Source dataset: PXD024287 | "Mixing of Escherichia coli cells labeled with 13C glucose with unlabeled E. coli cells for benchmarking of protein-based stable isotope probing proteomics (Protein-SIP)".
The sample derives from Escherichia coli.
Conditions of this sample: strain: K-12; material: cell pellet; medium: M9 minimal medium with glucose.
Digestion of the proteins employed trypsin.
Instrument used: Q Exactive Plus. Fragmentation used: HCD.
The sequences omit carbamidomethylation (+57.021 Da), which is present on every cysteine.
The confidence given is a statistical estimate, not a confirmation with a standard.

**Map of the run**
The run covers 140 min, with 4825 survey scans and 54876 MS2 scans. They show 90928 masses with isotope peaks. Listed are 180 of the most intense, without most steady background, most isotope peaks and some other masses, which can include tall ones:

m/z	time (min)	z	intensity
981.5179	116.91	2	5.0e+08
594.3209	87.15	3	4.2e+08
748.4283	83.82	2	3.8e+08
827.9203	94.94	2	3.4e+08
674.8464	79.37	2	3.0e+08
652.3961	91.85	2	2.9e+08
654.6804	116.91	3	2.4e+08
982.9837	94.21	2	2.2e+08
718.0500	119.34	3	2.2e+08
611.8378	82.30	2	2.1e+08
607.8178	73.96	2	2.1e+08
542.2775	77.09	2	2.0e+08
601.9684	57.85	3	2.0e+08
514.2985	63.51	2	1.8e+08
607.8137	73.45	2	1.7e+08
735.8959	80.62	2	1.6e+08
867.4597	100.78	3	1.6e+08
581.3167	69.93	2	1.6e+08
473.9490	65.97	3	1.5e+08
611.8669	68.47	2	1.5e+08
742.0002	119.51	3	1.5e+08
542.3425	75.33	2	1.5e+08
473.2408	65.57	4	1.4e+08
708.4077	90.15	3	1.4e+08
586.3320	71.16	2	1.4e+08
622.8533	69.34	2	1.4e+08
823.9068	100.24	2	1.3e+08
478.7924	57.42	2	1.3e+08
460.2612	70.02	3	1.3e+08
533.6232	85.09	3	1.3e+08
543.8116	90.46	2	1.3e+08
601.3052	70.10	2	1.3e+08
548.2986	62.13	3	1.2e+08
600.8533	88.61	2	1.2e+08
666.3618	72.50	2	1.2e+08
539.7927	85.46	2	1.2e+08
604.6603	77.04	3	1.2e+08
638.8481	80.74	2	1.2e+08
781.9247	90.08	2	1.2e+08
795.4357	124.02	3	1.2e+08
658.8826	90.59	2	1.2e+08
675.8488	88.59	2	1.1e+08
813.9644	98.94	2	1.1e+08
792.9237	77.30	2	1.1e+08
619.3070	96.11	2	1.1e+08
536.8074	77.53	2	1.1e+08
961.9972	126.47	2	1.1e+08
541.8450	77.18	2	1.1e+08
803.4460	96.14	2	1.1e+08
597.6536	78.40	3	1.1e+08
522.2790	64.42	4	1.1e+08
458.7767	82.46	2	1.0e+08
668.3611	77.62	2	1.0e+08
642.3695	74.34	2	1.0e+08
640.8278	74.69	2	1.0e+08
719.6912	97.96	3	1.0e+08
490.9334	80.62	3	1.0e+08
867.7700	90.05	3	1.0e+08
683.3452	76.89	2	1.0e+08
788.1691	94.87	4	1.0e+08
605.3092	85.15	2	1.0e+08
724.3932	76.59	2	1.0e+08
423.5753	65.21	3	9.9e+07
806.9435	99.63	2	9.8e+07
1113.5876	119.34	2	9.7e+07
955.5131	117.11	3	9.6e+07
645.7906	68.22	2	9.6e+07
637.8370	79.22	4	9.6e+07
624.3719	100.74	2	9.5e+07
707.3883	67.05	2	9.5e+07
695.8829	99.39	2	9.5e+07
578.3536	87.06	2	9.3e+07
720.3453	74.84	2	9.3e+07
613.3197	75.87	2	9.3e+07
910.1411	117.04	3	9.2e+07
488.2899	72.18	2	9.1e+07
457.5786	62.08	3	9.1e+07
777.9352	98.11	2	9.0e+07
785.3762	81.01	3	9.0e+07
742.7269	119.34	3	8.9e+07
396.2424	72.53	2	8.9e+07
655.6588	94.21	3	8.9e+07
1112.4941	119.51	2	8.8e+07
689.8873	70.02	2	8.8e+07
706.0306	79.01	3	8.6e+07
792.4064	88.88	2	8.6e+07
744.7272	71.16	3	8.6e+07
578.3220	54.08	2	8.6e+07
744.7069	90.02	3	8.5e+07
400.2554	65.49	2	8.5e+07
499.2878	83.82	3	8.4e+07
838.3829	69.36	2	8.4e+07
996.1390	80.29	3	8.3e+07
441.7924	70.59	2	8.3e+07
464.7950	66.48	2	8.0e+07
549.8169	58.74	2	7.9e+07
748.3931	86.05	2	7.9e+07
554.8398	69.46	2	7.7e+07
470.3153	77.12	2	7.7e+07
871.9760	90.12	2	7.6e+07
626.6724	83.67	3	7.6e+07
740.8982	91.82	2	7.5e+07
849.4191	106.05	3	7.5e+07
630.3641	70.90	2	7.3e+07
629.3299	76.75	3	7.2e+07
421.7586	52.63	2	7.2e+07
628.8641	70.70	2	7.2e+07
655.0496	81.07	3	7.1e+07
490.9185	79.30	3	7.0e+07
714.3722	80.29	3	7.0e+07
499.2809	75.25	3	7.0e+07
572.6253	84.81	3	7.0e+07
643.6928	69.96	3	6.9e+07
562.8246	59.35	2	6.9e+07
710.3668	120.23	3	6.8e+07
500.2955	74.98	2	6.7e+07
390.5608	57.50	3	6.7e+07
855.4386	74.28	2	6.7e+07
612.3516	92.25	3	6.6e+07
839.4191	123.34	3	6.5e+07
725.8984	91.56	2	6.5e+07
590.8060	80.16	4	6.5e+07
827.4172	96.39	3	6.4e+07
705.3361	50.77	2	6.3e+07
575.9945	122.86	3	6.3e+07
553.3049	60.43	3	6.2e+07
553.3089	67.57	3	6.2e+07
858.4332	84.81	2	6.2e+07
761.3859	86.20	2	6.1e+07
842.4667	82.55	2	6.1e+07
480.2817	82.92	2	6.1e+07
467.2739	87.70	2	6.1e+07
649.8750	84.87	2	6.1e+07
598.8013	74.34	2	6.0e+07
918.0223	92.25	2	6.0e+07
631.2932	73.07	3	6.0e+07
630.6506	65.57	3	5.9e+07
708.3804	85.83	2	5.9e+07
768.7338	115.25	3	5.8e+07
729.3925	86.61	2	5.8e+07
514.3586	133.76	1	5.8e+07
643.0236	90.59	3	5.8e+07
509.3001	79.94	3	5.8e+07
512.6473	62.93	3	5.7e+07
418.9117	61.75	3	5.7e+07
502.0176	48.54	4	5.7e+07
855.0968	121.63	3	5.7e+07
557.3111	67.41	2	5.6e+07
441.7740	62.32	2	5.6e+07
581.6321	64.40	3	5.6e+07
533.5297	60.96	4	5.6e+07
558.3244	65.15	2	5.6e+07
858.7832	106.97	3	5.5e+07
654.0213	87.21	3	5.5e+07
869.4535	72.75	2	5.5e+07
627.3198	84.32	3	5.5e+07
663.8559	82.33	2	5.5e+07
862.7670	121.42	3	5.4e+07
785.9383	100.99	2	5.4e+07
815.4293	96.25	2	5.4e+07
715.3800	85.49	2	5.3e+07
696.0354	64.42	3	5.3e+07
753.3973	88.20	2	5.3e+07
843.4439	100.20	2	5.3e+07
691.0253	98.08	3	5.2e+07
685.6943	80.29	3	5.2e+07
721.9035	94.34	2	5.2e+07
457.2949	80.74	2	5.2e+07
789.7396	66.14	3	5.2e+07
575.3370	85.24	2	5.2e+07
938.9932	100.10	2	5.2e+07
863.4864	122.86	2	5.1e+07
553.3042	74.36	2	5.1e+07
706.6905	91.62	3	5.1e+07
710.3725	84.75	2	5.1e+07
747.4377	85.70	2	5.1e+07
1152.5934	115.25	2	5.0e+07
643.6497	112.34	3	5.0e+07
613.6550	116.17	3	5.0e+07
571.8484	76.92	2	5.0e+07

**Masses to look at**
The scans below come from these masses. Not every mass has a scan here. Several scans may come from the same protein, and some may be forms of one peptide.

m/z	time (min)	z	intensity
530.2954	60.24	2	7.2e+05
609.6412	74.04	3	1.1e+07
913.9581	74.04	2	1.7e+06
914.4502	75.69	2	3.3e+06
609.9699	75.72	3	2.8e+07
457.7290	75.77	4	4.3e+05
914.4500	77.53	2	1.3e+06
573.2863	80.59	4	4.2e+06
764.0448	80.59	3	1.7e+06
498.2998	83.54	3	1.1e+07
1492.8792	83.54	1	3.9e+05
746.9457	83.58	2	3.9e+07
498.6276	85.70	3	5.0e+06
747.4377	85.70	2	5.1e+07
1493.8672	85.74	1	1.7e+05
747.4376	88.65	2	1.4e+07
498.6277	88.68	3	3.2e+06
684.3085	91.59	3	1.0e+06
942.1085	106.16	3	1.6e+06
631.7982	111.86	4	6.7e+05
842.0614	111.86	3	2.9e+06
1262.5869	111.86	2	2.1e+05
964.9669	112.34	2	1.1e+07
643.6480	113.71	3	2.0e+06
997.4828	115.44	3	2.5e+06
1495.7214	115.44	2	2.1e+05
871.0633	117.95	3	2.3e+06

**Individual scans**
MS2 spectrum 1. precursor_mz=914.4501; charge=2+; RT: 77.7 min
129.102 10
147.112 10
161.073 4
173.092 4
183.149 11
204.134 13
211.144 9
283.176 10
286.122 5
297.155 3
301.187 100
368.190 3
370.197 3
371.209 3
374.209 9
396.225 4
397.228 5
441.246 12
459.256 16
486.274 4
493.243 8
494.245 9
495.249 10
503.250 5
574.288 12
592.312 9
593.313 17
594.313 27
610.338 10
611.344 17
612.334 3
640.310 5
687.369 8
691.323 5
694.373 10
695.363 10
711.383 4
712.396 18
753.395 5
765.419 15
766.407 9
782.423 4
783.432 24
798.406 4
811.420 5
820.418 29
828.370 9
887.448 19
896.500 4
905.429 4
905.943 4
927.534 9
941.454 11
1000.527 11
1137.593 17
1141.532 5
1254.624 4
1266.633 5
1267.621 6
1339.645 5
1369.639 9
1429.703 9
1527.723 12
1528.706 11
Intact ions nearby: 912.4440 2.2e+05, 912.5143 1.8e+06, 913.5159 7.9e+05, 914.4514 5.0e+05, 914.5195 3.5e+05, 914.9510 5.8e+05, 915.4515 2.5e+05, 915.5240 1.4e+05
Possible peptides:
* GMPLYEHIAELN[+0.9840]GTPGK | 99%
Protein: Enolase (eno, P0A6Q1)
Matched peaks:
129.102: y1-H2O
147.112: y1
161.073: a2
183.149: internal-PL-CO
204.134: y2
211.144: internal-PL
283.176: y3-H2O
286.122: b3
301.187: y3
374.209: internal-PLY
441.246: y5-H2O
459.256: y5
503.250: internal-PLYE
574.288: y6
640.310: internal-PLYEH
687.369: y7
691.323: b6
753.395: internal-PLYEHI
798.406: y8-H2O
811.420: y15-H2O^2
820.418: y15^2
828.370: b7
887.448: y9
905.943: precursor-NH3^2
941.454: b8
1000.527: y10
1137.593: y11
1141.532: b10
1254.624: b11
1266.633: y12
1369.639: b12
1429.703: y13
1527.723: b14

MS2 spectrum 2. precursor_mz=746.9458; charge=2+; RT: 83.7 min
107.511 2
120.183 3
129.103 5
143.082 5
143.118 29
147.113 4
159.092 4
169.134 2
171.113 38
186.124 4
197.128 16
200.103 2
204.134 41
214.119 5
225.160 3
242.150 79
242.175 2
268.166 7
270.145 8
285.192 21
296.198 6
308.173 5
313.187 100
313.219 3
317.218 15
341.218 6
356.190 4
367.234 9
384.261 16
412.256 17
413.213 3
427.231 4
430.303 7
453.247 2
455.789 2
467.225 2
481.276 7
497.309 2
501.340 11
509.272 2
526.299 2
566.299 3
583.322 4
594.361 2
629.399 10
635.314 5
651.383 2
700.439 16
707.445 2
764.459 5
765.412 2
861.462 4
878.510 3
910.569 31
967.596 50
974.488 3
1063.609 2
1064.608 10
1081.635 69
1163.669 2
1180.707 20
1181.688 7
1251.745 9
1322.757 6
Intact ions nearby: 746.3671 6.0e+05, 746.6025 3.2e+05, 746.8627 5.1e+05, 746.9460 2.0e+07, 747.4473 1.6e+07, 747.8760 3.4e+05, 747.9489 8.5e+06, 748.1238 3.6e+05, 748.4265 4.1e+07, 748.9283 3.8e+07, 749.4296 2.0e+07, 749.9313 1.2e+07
Possible peptides:
* AVAAVNGPIAQALIGK | 99%
Protein: Enolase (eno, P0A6Q1)
Matched peaks:
129.103: y1-H2O
143.082: internal-AA
143.118: a2
147.113: y1
171.113: b2
186.124: y2-H2O
200.103: internal-AQ
204.134: y2
214.119: internal-VN
242.150: b3
268.166: internal-GPI
285.192: a4
313.187: b4
317.218: y3
341.218: internal-VAAV
356.190: internal-AAVN
384.261: a5
412.256: b5
430.303: y4
455.789: y9^2
481.276: internal-PIAQA
501.340: y5
509.272: b6-NH3
526.299: b6
566.299: b7-NH3
583.322: b7
594.361: internal-PIAQAL
629.399: y6
700.439: y7
910.569: y9
967.596: y10
1064.608: y11-NH3
1081.635: y11
1163.669: y12-NH3
1180.707: y12
1251.745: y13

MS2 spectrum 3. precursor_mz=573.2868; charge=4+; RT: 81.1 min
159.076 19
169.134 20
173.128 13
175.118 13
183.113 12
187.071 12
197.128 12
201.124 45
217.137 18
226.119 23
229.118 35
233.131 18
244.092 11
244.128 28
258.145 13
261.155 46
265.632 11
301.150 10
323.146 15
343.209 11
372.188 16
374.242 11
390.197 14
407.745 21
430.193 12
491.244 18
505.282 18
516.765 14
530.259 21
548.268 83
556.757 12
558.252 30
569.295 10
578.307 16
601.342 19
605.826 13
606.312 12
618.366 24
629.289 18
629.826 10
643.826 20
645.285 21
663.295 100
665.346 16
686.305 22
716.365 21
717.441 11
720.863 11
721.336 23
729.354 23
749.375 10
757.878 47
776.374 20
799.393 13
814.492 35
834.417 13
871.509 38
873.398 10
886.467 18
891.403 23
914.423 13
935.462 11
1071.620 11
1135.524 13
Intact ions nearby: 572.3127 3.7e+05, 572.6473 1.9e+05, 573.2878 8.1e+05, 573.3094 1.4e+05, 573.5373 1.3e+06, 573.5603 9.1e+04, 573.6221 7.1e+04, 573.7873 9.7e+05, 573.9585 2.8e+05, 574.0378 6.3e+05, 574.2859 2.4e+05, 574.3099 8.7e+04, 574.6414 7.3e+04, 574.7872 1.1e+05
Possible peptides:
* DAKDQAGIDKIMIDLDGTENK | 99%
Protein: Enolase (eno, P0A6Q1)
Matched peaks:
159.076: a2
187.071: b2
201.124: internal-ID-CO
229.118: internal-ID
244.092: internal-DQ
244.128: y2-NH3
261.155: y2
265.632: y5-H2O^2
323.146: y6-H2O^2
372.188: y3-H2O
390.197: y3
430.193: b4
491.244: y4
530.259: y5-H2O
548.268: y5
558.252: b5
569.295: b11-H2O^2
578.307: b11^2
629.289: b6
643.826: b12^2
645.285: y6-H2O
663.295: y6
686.305: b7
749.375: b14-NH3^2
757.878: b14^2
776.374: y7
799.393: b8
873.398: y8-H2O
891.403: y8
914.423: b9
1135.524: y10

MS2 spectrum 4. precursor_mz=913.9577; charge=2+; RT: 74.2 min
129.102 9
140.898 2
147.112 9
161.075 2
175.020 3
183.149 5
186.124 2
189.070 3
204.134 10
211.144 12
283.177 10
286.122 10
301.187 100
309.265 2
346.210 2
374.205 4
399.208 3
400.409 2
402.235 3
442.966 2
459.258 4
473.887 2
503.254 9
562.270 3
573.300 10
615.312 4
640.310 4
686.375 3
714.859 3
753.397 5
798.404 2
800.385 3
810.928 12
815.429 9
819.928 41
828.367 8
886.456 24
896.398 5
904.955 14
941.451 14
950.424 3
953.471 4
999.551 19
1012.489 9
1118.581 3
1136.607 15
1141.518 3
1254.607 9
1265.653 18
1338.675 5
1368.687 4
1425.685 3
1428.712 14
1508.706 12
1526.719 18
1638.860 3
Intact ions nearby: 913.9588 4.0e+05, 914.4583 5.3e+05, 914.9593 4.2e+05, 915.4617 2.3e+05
Against scan 1, this peptide measures about 0.98 Da lighter. The peaks in common include that scan's b7, b8, b10, b11, y1, y2, y3 and y5. Moved by the same mass: scan 1's b14 to 1526.719, y6 to 573.300, y7 to 686.375, y9 to 886.456, y10 to 999.551.
Possible peptides:
* GMPLYEHIAELNGTPGK | 99%
Protein: Enolase (eno, P0A6Q1)
Matched peaks:
129.102: y1-H2O
147.112: y1
161.075: a2
183.149: internal-PL-CO
186.124: y2-H2O
189.070: b2
204.134: y2
211.144: internal-PL
283.177: y3-H2O
286.122: b3
301.187: y3
374.205: internal-PLY
399.208: b4
402.235: y4
459.258: y5
562.270: b5
573.300: y6
640.310: internal-PLYEH
686.375: y7
714.859: y13^2
753.397: internal-PLYEHI
798.404: y8-NH3
810.928: y15-H2O^2
815.429: y8
819.928: y15^2
828.367: b7
886.456: y9
904.955: precursor-H2O^2
941.451: b8
999.551: y10
1012.489: b9
1118.581: y11-H2O
1136.607: y11
1141.518: b10
1254.607: b11
1265.653: y12
1368.687: b12
1425.685: b13
1428.712: y13
1508.706: b14-H2O
1526.719: b14
1638.860: y15

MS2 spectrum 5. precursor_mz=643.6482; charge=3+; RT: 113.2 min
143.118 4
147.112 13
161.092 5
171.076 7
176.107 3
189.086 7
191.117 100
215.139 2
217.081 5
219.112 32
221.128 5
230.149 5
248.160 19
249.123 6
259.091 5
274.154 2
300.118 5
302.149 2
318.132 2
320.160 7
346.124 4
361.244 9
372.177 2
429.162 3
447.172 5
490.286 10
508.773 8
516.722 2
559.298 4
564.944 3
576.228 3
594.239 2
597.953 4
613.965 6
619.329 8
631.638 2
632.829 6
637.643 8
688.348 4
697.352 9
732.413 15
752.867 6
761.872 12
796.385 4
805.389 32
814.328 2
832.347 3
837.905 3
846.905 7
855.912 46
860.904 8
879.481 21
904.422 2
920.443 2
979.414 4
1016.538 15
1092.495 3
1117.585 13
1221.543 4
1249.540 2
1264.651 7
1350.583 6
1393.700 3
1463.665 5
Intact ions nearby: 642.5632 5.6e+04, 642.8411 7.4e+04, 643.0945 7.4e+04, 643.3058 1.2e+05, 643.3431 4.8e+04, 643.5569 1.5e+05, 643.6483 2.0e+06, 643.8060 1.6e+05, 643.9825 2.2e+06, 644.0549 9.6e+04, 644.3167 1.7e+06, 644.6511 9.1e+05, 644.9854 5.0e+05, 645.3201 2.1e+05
Possible peptides:
* AFTSEEFTHFLEELTK | 99%
Protein: Enolase (eno, P0A6Q1)
Matched peaks:
147.112: y1
161.092: internal-TS-CO
171.076: internal-TS-H2O
189.086: internal-TS
191.117: a2
215.139: internal-LT
217.081: internal-SE
219.112: b2
221.128: internal-FT-CO
230.149: y2-H2O
248.160: y2
249.123: internal-FT
259.091: internal-EE
302.149: b3-H2O
320.160: b3
346.124: internal-SEE
361.244: y3
372.177: internal-LEE
447.172: internal-TSEE
490.286: y4
508.773: y8^2
516.722: b9-H2O^2
559.298: y9^2
619.329: y5
632.829: y10^2
637.643: precursor-H2O^3
688.348: y11-H2O^2
697.352: y11^2
732.413: y6
752.867: y12-H2O^2
761.872: y12^2
796.385: y13-H2O^2
805.389: y13^2
846.905: y14-H2O^2
855.912: y14^2
879.481: y7
920.443: y15-H2O^2
1016.538: y8
1117.585: y9
1264.651: y10
1393.700: y11

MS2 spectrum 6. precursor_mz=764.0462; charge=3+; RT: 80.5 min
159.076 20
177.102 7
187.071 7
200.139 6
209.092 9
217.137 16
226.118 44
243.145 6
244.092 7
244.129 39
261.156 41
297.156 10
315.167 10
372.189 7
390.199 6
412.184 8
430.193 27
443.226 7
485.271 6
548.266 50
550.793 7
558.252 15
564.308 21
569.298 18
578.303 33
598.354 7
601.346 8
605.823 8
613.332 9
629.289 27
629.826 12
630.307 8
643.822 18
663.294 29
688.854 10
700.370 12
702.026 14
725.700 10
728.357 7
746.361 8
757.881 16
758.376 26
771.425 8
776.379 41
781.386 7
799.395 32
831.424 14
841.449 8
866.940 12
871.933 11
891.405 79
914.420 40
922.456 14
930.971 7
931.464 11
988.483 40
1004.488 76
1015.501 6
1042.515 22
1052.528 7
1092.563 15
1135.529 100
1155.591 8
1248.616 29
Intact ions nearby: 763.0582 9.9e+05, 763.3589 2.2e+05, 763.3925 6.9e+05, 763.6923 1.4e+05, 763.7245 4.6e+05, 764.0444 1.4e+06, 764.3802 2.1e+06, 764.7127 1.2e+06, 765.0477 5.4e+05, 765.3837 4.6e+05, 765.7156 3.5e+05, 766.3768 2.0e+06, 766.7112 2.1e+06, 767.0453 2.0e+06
The same neutral mass as scan 3, at another charge. Recurring here: scan 3's b14^2, y2, y3, y5, y6, y7, y8 and y10.
Possible peptides:
* DAKDQAGIDKIMIDLDGTENK | 99%
Protein: Enolase (eno, P0A6Q1)
Matched peaks:
159.076: a2
187.071: b2
200.139: internal-AK
243.145: y2-H2O
244.092: internal-DQ
244.129: y2-NH3
261.156: y2
297.156: b3-H2O
315.167: b3
372.189: y3-H2O
390.199: y3
412.184: b4-H2O
430.193: b4
443.226: internal-AKDQ
548.266: y5
558.252: b5
569.298: b11-H2O^2
578.303: b11^2
629.289: b6
643.822: b12^2
663.294: y6
688.854: y12^2
700.370: b13^2
702.026: y19^3
725.700: y20^3
757.881: b14^2
758.376: precursor-NH3^3
776.379: y7
781.386: b8-H2O
799.395: b8
831.424: y15^2
866.940: y16^2
871.933: b16^2
891.405: y8
914.420: b9
922.456: y17-NH3^2
930.971: y17^2
988.483: y18^2
1004.488: y9
1015.501: b19^2
1042.515: b10
1052.528: y19^2
1135.529: y10
1155.591: b11
1248.616: y11

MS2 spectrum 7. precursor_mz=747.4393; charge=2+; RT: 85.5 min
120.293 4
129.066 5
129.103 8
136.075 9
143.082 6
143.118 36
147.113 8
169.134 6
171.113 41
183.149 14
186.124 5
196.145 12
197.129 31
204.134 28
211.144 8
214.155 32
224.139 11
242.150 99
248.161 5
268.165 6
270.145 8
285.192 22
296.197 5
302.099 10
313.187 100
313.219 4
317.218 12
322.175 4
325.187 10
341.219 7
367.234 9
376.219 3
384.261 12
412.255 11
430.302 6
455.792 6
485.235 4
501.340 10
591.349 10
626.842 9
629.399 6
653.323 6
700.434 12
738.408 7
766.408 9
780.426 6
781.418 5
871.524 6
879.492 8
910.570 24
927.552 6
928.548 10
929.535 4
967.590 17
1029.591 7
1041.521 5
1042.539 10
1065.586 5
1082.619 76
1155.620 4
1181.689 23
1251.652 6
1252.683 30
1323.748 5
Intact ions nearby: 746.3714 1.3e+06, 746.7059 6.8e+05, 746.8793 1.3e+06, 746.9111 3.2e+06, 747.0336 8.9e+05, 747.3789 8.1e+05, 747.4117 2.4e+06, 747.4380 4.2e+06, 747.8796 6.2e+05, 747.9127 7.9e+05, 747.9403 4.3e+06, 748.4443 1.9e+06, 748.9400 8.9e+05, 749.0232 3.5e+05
Against scan 2, the neutral mass is about 0.99 Da heavier. The peaks in common include that scan's y3, y4, y5, y6, y7, y9, y9^2 and y10. Shifted by that mass: scan 2's y11 to 1082.619, y12 to 1181.689.
Possible peptides:
* AVAAVN[+0.9840]GPIAQALIGK | 99%
Protein: Enolase (eno, P0A6Q1)
Matched peaks:
129.103: y1-H2O
143.082: internal-AA
143.118: a2
147.113: y1
171.113: b2
183.149: internal-PI-CO
186.124: y2-H2O
204.134: y2
211.144: internal-PI
214.155: a3
224.139: b3-H2O
242.150: b3
268.165: internal-GPI
285.192: a4
313.187: b4
317.218: y3
341.219: internal-VAAV
384.261: a5
412.255: b5
430.302: y4
455.792: y9^2
501.340: y5
591.349: y12^2
629.399: y6
700.434: y7
910.570: y9
967.590: y10
1065.586: y11-NH3
1082.619: y11
1181.689: y12

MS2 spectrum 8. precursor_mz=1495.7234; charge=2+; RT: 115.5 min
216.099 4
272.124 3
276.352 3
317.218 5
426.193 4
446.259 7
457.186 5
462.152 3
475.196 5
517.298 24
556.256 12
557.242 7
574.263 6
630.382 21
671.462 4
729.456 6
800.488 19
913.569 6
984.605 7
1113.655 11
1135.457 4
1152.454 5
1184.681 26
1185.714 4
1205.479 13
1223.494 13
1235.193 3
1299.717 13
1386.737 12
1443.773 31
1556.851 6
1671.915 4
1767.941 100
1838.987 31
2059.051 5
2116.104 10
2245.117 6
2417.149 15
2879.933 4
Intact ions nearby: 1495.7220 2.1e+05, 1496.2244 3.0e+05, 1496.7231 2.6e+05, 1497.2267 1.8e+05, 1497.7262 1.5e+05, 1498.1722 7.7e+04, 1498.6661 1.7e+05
Possible peptides:
* GMNTAVGDEGGYAPNLGSN[+0.9840]AEALAVIAEAVK | 99%
Protein: Enolase (eno, P0A6Q1)
Matched peaks:
216.099: internal-NT
272.124: internal-VGD
317.218: y3
446.259: y4
457.186: b5-H2O
475.196: b5
517.298: y5
556.256: b6-H2O
557.242: b6-NH3
574.263: b6
630.382: y6
729.456: y7
800.488: y8
913.569: y9
984.605: y10
1113.655: y11
1152.454: b12
1184.681: y12
1205.479: b13-H2O
1223.494: b13
1299.717: y13
1386.737: y14
1443.773: y15
1556.851: y16
1767.941: y18
1838.987: y19
2059.051: y21
2116.104: y22
2245.117: y23
2417.149: y25

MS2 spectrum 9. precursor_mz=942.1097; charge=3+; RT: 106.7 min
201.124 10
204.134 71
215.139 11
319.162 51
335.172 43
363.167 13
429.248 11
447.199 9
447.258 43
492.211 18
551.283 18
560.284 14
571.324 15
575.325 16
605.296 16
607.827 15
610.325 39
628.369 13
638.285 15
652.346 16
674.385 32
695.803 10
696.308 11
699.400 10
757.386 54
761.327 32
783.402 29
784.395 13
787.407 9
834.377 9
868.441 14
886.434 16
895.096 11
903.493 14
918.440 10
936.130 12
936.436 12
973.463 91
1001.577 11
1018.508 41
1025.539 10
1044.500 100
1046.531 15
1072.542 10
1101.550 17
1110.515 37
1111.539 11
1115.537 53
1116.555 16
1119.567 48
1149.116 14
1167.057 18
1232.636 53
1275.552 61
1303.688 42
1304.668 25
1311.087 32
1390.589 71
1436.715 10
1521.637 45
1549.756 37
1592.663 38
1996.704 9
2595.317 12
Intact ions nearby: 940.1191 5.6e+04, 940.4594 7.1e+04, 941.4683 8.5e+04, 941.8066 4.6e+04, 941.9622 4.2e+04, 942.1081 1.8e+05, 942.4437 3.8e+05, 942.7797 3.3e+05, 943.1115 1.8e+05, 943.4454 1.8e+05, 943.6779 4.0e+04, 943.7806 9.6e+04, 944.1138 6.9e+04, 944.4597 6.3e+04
Possible peptides:
* AAGYELGKDITLAMDCAASEFYKDGK | 99%
Protein: Enolase (eno, P0A6Q1)
Matched peaks:
204.134: y2
215.139: internal-IT
319.162: y3
335.172: a4
363.167: b4
429.248: y4-H2O
447.258: y4
492.211: b5
551.283: b11-H2O^2
560.284: b11^2
605.296: b6
607.827: b12-H2O^2
610.325: y5
638.285: y11^2
652.346: b13^2
695.803: y12^2
696.308: y12^2 iso1
757.386: y6
761.327: y13^2
886.434: y7
936.436: precursor-NH3^3
973.463: y8
1018.508: b10
1044.500: y9
1101.550: b11-H2O
1110.515: y20^2
1115.537: y10
1119.567: b11
1167.057: y21^2
1232.636: b12
1275.552: y11
1303.688: b13
1311.087: b24^2
1390.589: y12
1521.637: y13
1549.756: b15
1592.663: y14

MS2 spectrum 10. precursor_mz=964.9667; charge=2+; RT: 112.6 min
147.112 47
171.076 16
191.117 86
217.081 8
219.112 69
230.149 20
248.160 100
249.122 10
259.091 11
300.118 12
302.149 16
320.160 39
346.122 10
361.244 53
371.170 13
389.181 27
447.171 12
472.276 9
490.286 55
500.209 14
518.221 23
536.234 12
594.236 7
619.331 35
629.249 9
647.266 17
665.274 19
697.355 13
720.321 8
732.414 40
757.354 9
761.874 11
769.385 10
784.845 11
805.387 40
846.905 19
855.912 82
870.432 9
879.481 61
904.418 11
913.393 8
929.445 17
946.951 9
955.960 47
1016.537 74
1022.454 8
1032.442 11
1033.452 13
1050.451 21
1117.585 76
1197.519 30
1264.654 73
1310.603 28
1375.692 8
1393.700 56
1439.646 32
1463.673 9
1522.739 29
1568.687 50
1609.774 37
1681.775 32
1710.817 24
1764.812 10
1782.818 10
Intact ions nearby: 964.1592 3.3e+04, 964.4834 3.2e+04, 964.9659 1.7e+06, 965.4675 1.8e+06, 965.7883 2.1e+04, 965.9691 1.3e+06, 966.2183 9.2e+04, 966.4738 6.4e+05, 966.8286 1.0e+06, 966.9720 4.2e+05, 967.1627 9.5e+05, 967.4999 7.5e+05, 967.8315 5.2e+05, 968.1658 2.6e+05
The same neutral mass as scan 5, at another charge. Shared peaks include that scan's y8, y9, y10, y11, y11^2, y12^2, y13^2 and y14^2.
Possible peptides:
* AFTSEEFTHFLEELTK | 99%
Protein: Enolase (eno, P0A6Q1)
Matched peaks:
147.112: y1
191.117: a2
217.081: internal-SE
219.112: b2
230.149: y2-H2O
248.160: y2
249.122: internal-FT
259.091: internal-EE
302.149: b3-H2O
320.160: b3
346.122: internal-SEE
361.244: y3
389.181: b4-H2O
447.171: internal-TSEE
472.276: y4-H2O
490.286: y4
518.221: b5-H2O
536.234: b5
619.331: y5
647.266: b6-H2O
665.274: b6
697.355: y11^2
720.321: b12^2
732.414: y6
761.874: y12^2
784.845: b13^2
805.387: y13^2
846.905: y14-H2O^2
855.912: y14^2
879.481: y7
913.393: b8
929.445: y15^2
955.960: precursor-H2O^2
1016.537: y8
1022.454: a9
1032.442: b9-H2O
1033.452: b9-H2O iso1
1050.451: b9
1117.585: y9
1197.519: b10
1264.654: y10
1310.603: b11
1375.692: y11-H2O
1393.700: y11
1439.646: b12
1522.739: y12
1568.687: b13
1609.774: y13
1681.775: b14
1710.817: y14
1764.812: b15-H2O
1782.818: b15

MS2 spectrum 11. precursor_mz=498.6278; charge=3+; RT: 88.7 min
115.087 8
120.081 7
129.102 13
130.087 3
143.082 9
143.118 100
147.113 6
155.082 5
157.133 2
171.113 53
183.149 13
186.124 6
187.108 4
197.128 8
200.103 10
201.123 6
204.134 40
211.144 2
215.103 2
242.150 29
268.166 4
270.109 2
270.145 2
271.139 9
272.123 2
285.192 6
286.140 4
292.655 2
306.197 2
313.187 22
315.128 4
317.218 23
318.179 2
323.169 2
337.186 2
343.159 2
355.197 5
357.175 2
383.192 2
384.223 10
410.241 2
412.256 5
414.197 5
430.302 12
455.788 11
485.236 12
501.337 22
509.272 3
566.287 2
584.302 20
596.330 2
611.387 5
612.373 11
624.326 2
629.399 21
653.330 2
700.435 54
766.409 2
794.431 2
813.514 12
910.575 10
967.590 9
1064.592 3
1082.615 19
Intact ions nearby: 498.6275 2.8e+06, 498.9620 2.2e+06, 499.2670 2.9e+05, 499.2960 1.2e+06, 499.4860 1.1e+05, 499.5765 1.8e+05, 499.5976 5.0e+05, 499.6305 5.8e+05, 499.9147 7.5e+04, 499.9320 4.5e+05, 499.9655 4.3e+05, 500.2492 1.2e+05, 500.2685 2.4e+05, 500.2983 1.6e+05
The same neutral mass as scan 7, in a different charge state, but 3 min later. The peaks in common include that scan's y4, y5, y6, y7, y9, y9^2, y10 and y11.
Possible peptides:
* AVAAVN[+0.9840]GPIAQALIGK | 99%
Protein: Enolase (eno, P0A6Q1)
Matched peaks:
115.087: internal-AA-CO
129.102: y1-H2O
130.087: y1-NH3
143.082: internal-AA
143.118: a2
147.113: y1
155.082: internal-GP
171.113: b2
183.149: internal-PI-CO
186.124: y2-H2O
187.108: y2-NH3
200.103: internal-AQ
204.134: y2
211.144: internal-PI
215.103: internal-VN[+0.9840]
242.150: b3
268.166: internal-GPI
270.109: internal-N[+0.9840]GP
271.139: internal-AQA
272.123: internal-VN[+0.9840]G
285.192: a4
286.140: internal-AVN[+0.9840]
313.187: b4
317.218: y3
343.159: internal-AVN[+0.9840]G
357.175: internal-AAVN[+0.9840]
383.192: internal-N[+0.9840]GPI
384.223: internal-IAQA
410.241: internal-PIAQ
412.256: b5
430.302: y4
455.788: y9^2
501.337: y5
509.272: b6-H2O
566.287: b7-H2O
584.302: b7
612.373: y6-NH3
629.399: y6
700.435: y7
794.431: b9
813.514: y8
910.575: y9
967.590: y10
1082.615: y11

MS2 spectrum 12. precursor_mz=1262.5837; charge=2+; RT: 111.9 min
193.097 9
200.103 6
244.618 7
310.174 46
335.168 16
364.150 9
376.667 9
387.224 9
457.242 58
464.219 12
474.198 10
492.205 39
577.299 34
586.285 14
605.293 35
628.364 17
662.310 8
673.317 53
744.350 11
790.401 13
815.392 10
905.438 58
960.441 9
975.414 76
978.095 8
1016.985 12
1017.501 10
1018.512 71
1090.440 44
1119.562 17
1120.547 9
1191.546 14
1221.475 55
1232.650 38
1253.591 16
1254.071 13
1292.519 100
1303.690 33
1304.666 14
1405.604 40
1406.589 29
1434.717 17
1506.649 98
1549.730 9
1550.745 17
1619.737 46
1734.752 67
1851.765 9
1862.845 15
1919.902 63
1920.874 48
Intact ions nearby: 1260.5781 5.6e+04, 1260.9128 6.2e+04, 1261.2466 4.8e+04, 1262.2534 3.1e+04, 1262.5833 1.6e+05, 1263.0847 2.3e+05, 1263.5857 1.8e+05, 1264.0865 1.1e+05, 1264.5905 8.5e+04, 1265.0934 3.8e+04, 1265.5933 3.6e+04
Compared with scan 9, the neutral mass is about 300.15 Da lighter. The peaks in common include that scan's b5, b6, b10, b11, b12, b13 and b15. Moved by the same mass: scan 9's y5 to 310.174 (y2 here), y6 to 457.242 (y3 here), y7 to 586.285 (y4 here), y8 to 673.317 (y5 here), y9 to 744.350 (y6 here).
Possible peptides:
* AAGYELGKDITLAMDCAASEFYK | 90%
Protein: Enolase (eno, P0A6Q1)
Matched peaks:
200.103: b3
310.174: y2
364.150: internal-SEF
457.242: y3
474.198: b5-H2O
492.205: b5
586.285: y4
605.293: b6
662.310: b7
673.317: y5
744.350: y6
790.401: b8
815.392: y7
905.438: b9
960.441: y17^2
975.414: y8
1016.985: y18^2
1018.512: b10
1090.440: y9
1119.562: b11
1191.546: y21^2
1221.475: y10
1232.650: b12
1253.591: precursor-H2O^2
1254.071: precursor-NH3^2
1292.519: y11
1303.690: b13
1405.604: y12
1434.717: b14
1506.649: y13
1549.730: b15
1550.745: b15 iso1
1619.737: y14
1734.752: y15
1862.845: y16
1919.902: y17
1920.874: b19-H2O

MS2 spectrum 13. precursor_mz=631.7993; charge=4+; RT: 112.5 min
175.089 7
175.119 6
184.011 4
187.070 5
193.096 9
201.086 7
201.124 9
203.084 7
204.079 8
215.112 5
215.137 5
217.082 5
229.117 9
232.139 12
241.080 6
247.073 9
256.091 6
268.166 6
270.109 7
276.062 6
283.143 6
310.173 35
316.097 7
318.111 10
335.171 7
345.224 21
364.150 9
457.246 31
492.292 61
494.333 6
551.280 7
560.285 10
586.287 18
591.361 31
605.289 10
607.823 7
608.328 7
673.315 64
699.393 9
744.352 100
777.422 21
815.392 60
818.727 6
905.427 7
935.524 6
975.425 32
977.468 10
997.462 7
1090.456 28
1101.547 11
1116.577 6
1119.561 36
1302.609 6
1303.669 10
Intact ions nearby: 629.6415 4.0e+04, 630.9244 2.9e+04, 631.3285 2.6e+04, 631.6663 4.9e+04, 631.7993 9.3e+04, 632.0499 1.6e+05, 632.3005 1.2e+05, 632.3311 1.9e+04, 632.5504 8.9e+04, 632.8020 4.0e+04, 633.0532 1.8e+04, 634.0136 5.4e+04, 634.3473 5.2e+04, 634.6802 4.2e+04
The same neutral mass as scan 12, at another charge. Shared peaks include that scan's y2, y3, y4, y5, y6, y7, y8 and y9.
Possible peptides:
* AAGYELGKDITLAMDCAASEFYK | 99%
Protein: Enolase (eno, P0A6Q1)
Matched peaks:
175.089: internal-AM-CO
201.124: internal-DI-CO
203.084: internal-AM
215.137: internal-IT
217.082: internal-SE
229.117: internal-DI
247.073: internal-MD
276.062: internal-DC
310.173: y2
318.111: internal-AMD
364.150: internal-SEF
457.246: y3
551.280: b11-H2O^2
560.285: b11^2
586.287: y4
605.289: b6
607.823: b12-H2O^2
608.328: b12-NH3^2
673.315: y5
744.352: y6
815.392: y7
905.427: b9
975.425: y8
1090.456: y9
1101.547: b11-H2O
1119.561: b11
1303.669: b13

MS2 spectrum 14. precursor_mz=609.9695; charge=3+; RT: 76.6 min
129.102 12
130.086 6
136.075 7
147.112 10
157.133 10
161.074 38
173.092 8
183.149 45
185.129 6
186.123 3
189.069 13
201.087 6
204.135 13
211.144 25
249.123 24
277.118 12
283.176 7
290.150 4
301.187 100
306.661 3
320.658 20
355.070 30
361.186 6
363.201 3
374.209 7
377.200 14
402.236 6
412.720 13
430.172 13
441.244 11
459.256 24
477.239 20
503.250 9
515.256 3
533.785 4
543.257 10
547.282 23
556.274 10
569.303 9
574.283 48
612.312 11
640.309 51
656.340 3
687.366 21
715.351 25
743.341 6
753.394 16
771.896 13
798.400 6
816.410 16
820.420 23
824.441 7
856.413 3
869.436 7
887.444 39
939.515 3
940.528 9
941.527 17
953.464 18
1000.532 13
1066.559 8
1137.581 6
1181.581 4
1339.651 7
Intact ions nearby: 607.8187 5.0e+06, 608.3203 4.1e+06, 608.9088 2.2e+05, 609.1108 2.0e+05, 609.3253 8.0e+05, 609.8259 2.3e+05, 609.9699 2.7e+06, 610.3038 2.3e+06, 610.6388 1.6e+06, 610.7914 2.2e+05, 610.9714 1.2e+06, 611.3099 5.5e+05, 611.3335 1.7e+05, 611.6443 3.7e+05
Same neutral mass as scan 1, in a different charge state. Recurring here: scan 1's y3, y5, y6, y7, y9, y10, y11 and y15^2.
Possible peptides:
* GMPLYEHIAELN[+0.9840]GTPGK | 99%
Protein: Enolase (eno, P0A6Q1)
Matched peaks:
129.102: y1-H2O
130.086: y1-NH3
136.075: immonium Y
147.112: y1
157.133: internal-IA-CO
161.074: a2
173.092: internal-AE-CO
183.149: internal-PL-CO
185.129: internal-IA
186.123: y2-H2O
189.069: b2
201.087: internal-AE
204.135: y2
211.144: internal-PL
283.176: y3-H2O
301.187: y3
374.209: internal-PLY
402.236: y4
430.172: internal-YEH
441.244: y5-H2O
459.256: y5
503.250: internal-PLYE
543.257: internal-LYEH
547.282: y15^3
556.274: y6-H2O
569.303: y11^2
574.283: y6
640.309: internal-PLYEH
687.366: y7
715.351: y13^2
753.394: internal-PLYEHI
771.896: y14^2
798.400: y8-H2O
816.410: y8
820.420: y15^2
869.436: y9-H2O
887.444: y9
1000.532: y10
1137.581: y11

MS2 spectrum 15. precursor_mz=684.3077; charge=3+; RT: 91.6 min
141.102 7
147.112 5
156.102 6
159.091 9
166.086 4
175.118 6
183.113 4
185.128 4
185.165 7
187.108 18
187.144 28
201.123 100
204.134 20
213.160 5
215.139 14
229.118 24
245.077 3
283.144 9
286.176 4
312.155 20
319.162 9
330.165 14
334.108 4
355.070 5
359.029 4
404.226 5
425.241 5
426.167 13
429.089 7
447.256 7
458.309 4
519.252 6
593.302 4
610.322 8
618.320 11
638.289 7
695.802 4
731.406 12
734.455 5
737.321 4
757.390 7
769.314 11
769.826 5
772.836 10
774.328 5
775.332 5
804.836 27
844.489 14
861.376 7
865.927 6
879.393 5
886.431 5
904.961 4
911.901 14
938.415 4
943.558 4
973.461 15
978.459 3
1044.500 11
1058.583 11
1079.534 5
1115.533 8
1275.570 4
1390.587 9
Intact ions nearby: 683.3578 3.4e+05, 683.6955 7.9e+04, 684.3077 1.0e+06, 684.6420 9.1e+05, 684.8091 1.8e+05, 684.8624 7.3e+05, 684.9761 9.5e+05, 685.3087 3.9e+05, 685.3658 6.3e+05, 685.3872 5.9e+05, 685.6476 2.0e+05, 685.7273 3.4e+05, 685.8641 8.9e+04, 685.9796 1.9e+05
Against scan 9, this peptide measures about 773.41 Da lighter. Shared peaks include scan 9's y7, y8, y9, y10, y11, y11^2, y12 and y12^2.
Possible peptides:
* DITLAM[+15.9949]DCAASEFYKDGK | 99%
Protein: Enolase (eno, P0A6Q1)
Matched peaks:
147.112: y1
185.128: internal-LA
187.108: y2-NH3
187.144: internal-IT-CO
201.123: a2
204.134: y2
215.139: internal-IT
229.118: b2
286.176: internal-TLA
312.155: b3-H2O
319.162: y3
330.165: b3
334.108: internal-AM[+15.9949]D
425.241: b4-H2O
447.256: y4
610.322: y5
638.289: y11^2
695.802: y12^2
737.321: y13-CH4SO^2
757.390: y6
769.314: y13^2
772.836: y14-CH4SO^2
804.836: y14^2
861.376: y15^2
886.431: y7
911.901: y16^2
973.461: y8
1044.500: y9
1115.533: y10
1275.570: y11
1390.587: y12
Another precursor seems to contribute: FYDVLLVDTAGR/2 at m/z 684.86, with y1 175.118, y4 404.226, b3 426.167, y5 519.252, y6 618.320, y7 731.406, y8 844.489, y9 943.558, y10 1058.583

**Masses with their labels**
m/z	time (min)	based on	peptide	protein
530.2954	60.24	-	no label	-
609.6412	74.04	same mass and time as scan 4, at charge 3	GMPLYEHIAELNGTPGK	eno
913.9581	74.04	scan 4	GMPLYEHIAELNGTPGK	eno
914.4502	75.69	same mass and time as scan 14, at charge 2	GMPLYEHIAELN[+0.9840]GTPGK	eno
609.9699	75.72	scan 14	GMPLYEHIAELN[+0.9840]GTPGK	eno
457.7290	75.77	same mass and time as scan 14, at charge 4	GMPLYEHIAELN[+0.9840]GTPGK	eno
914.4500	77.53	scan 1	GMPLYEHIAELN[+0.9840]GTPGK	eno
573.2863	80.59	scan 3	DAKDQAGIDKIMIDLDGTENK	eno
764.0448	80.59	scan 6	DAKDQAGIDKIMIDLDGTENK	eno
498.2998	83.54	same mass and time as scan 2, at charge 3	AVAAVNGPIAQALIGK	eno
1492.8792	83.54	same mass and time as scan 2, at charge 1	AVAAVNGPIAQALIGK	eno
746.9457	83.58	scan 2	AVAAVNGPIAQALIGK	eno
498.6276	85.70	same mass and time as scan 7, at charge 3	AVAAVN[+0.9840]GPIAQALIGK	eno
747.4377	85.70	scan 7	AVAAVN[+0.9840]GPIAQALIGK	eno
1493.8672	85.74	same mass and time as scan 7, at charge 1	AVAAVN[+0.9840]GPIAQALIGK	eno
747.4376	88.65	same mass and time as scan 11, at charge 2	AVAAVN[+0.9840]GPIAQALIGK	eno
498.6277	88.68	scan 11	AVAAVN[+0.9840]GPIAQALIGK	eno
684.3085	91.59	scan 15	DITLAM[+15.9949]DCAASEFYKDGK	eno
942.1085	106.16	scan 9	AAGYELGKDITLAMDCAASEFYKDGK	eno
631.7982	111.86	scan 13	AAGYELGKDITLAMDCAASEFYK	eno
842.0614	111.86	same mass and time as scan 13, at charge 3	AAGYELGKDITLAMDCAASEFYK	eno
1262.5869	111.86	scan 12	AAGYELGKDITLAMDCAASEFYK	eno
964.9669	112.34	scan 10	AFTSEEFTHFLEELTK	eno
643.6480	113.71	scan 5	AFTSEEFTHFLEELTK	eno
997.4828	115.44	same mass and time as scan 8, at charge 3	GMNTAVGDEGGYAPNLGSN[+0.9840]AEALAVIAEAVK	eno
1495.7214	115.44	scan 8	GMNTAVGDEGGYAPNLGSN[+0.9840]AEALAVIAEAVK	eno
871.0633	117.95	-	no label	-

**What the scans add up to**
- Scans 1, 2, 3, 4, 5, 6, 7, 8, 9, 10, 11, 12, 13, 14 and 15: 8 peptides of Enolase (eno, P0A6Q1). These scans cover residues 67-103, 127-143, 201-257 and 267-282 of its 432 residues.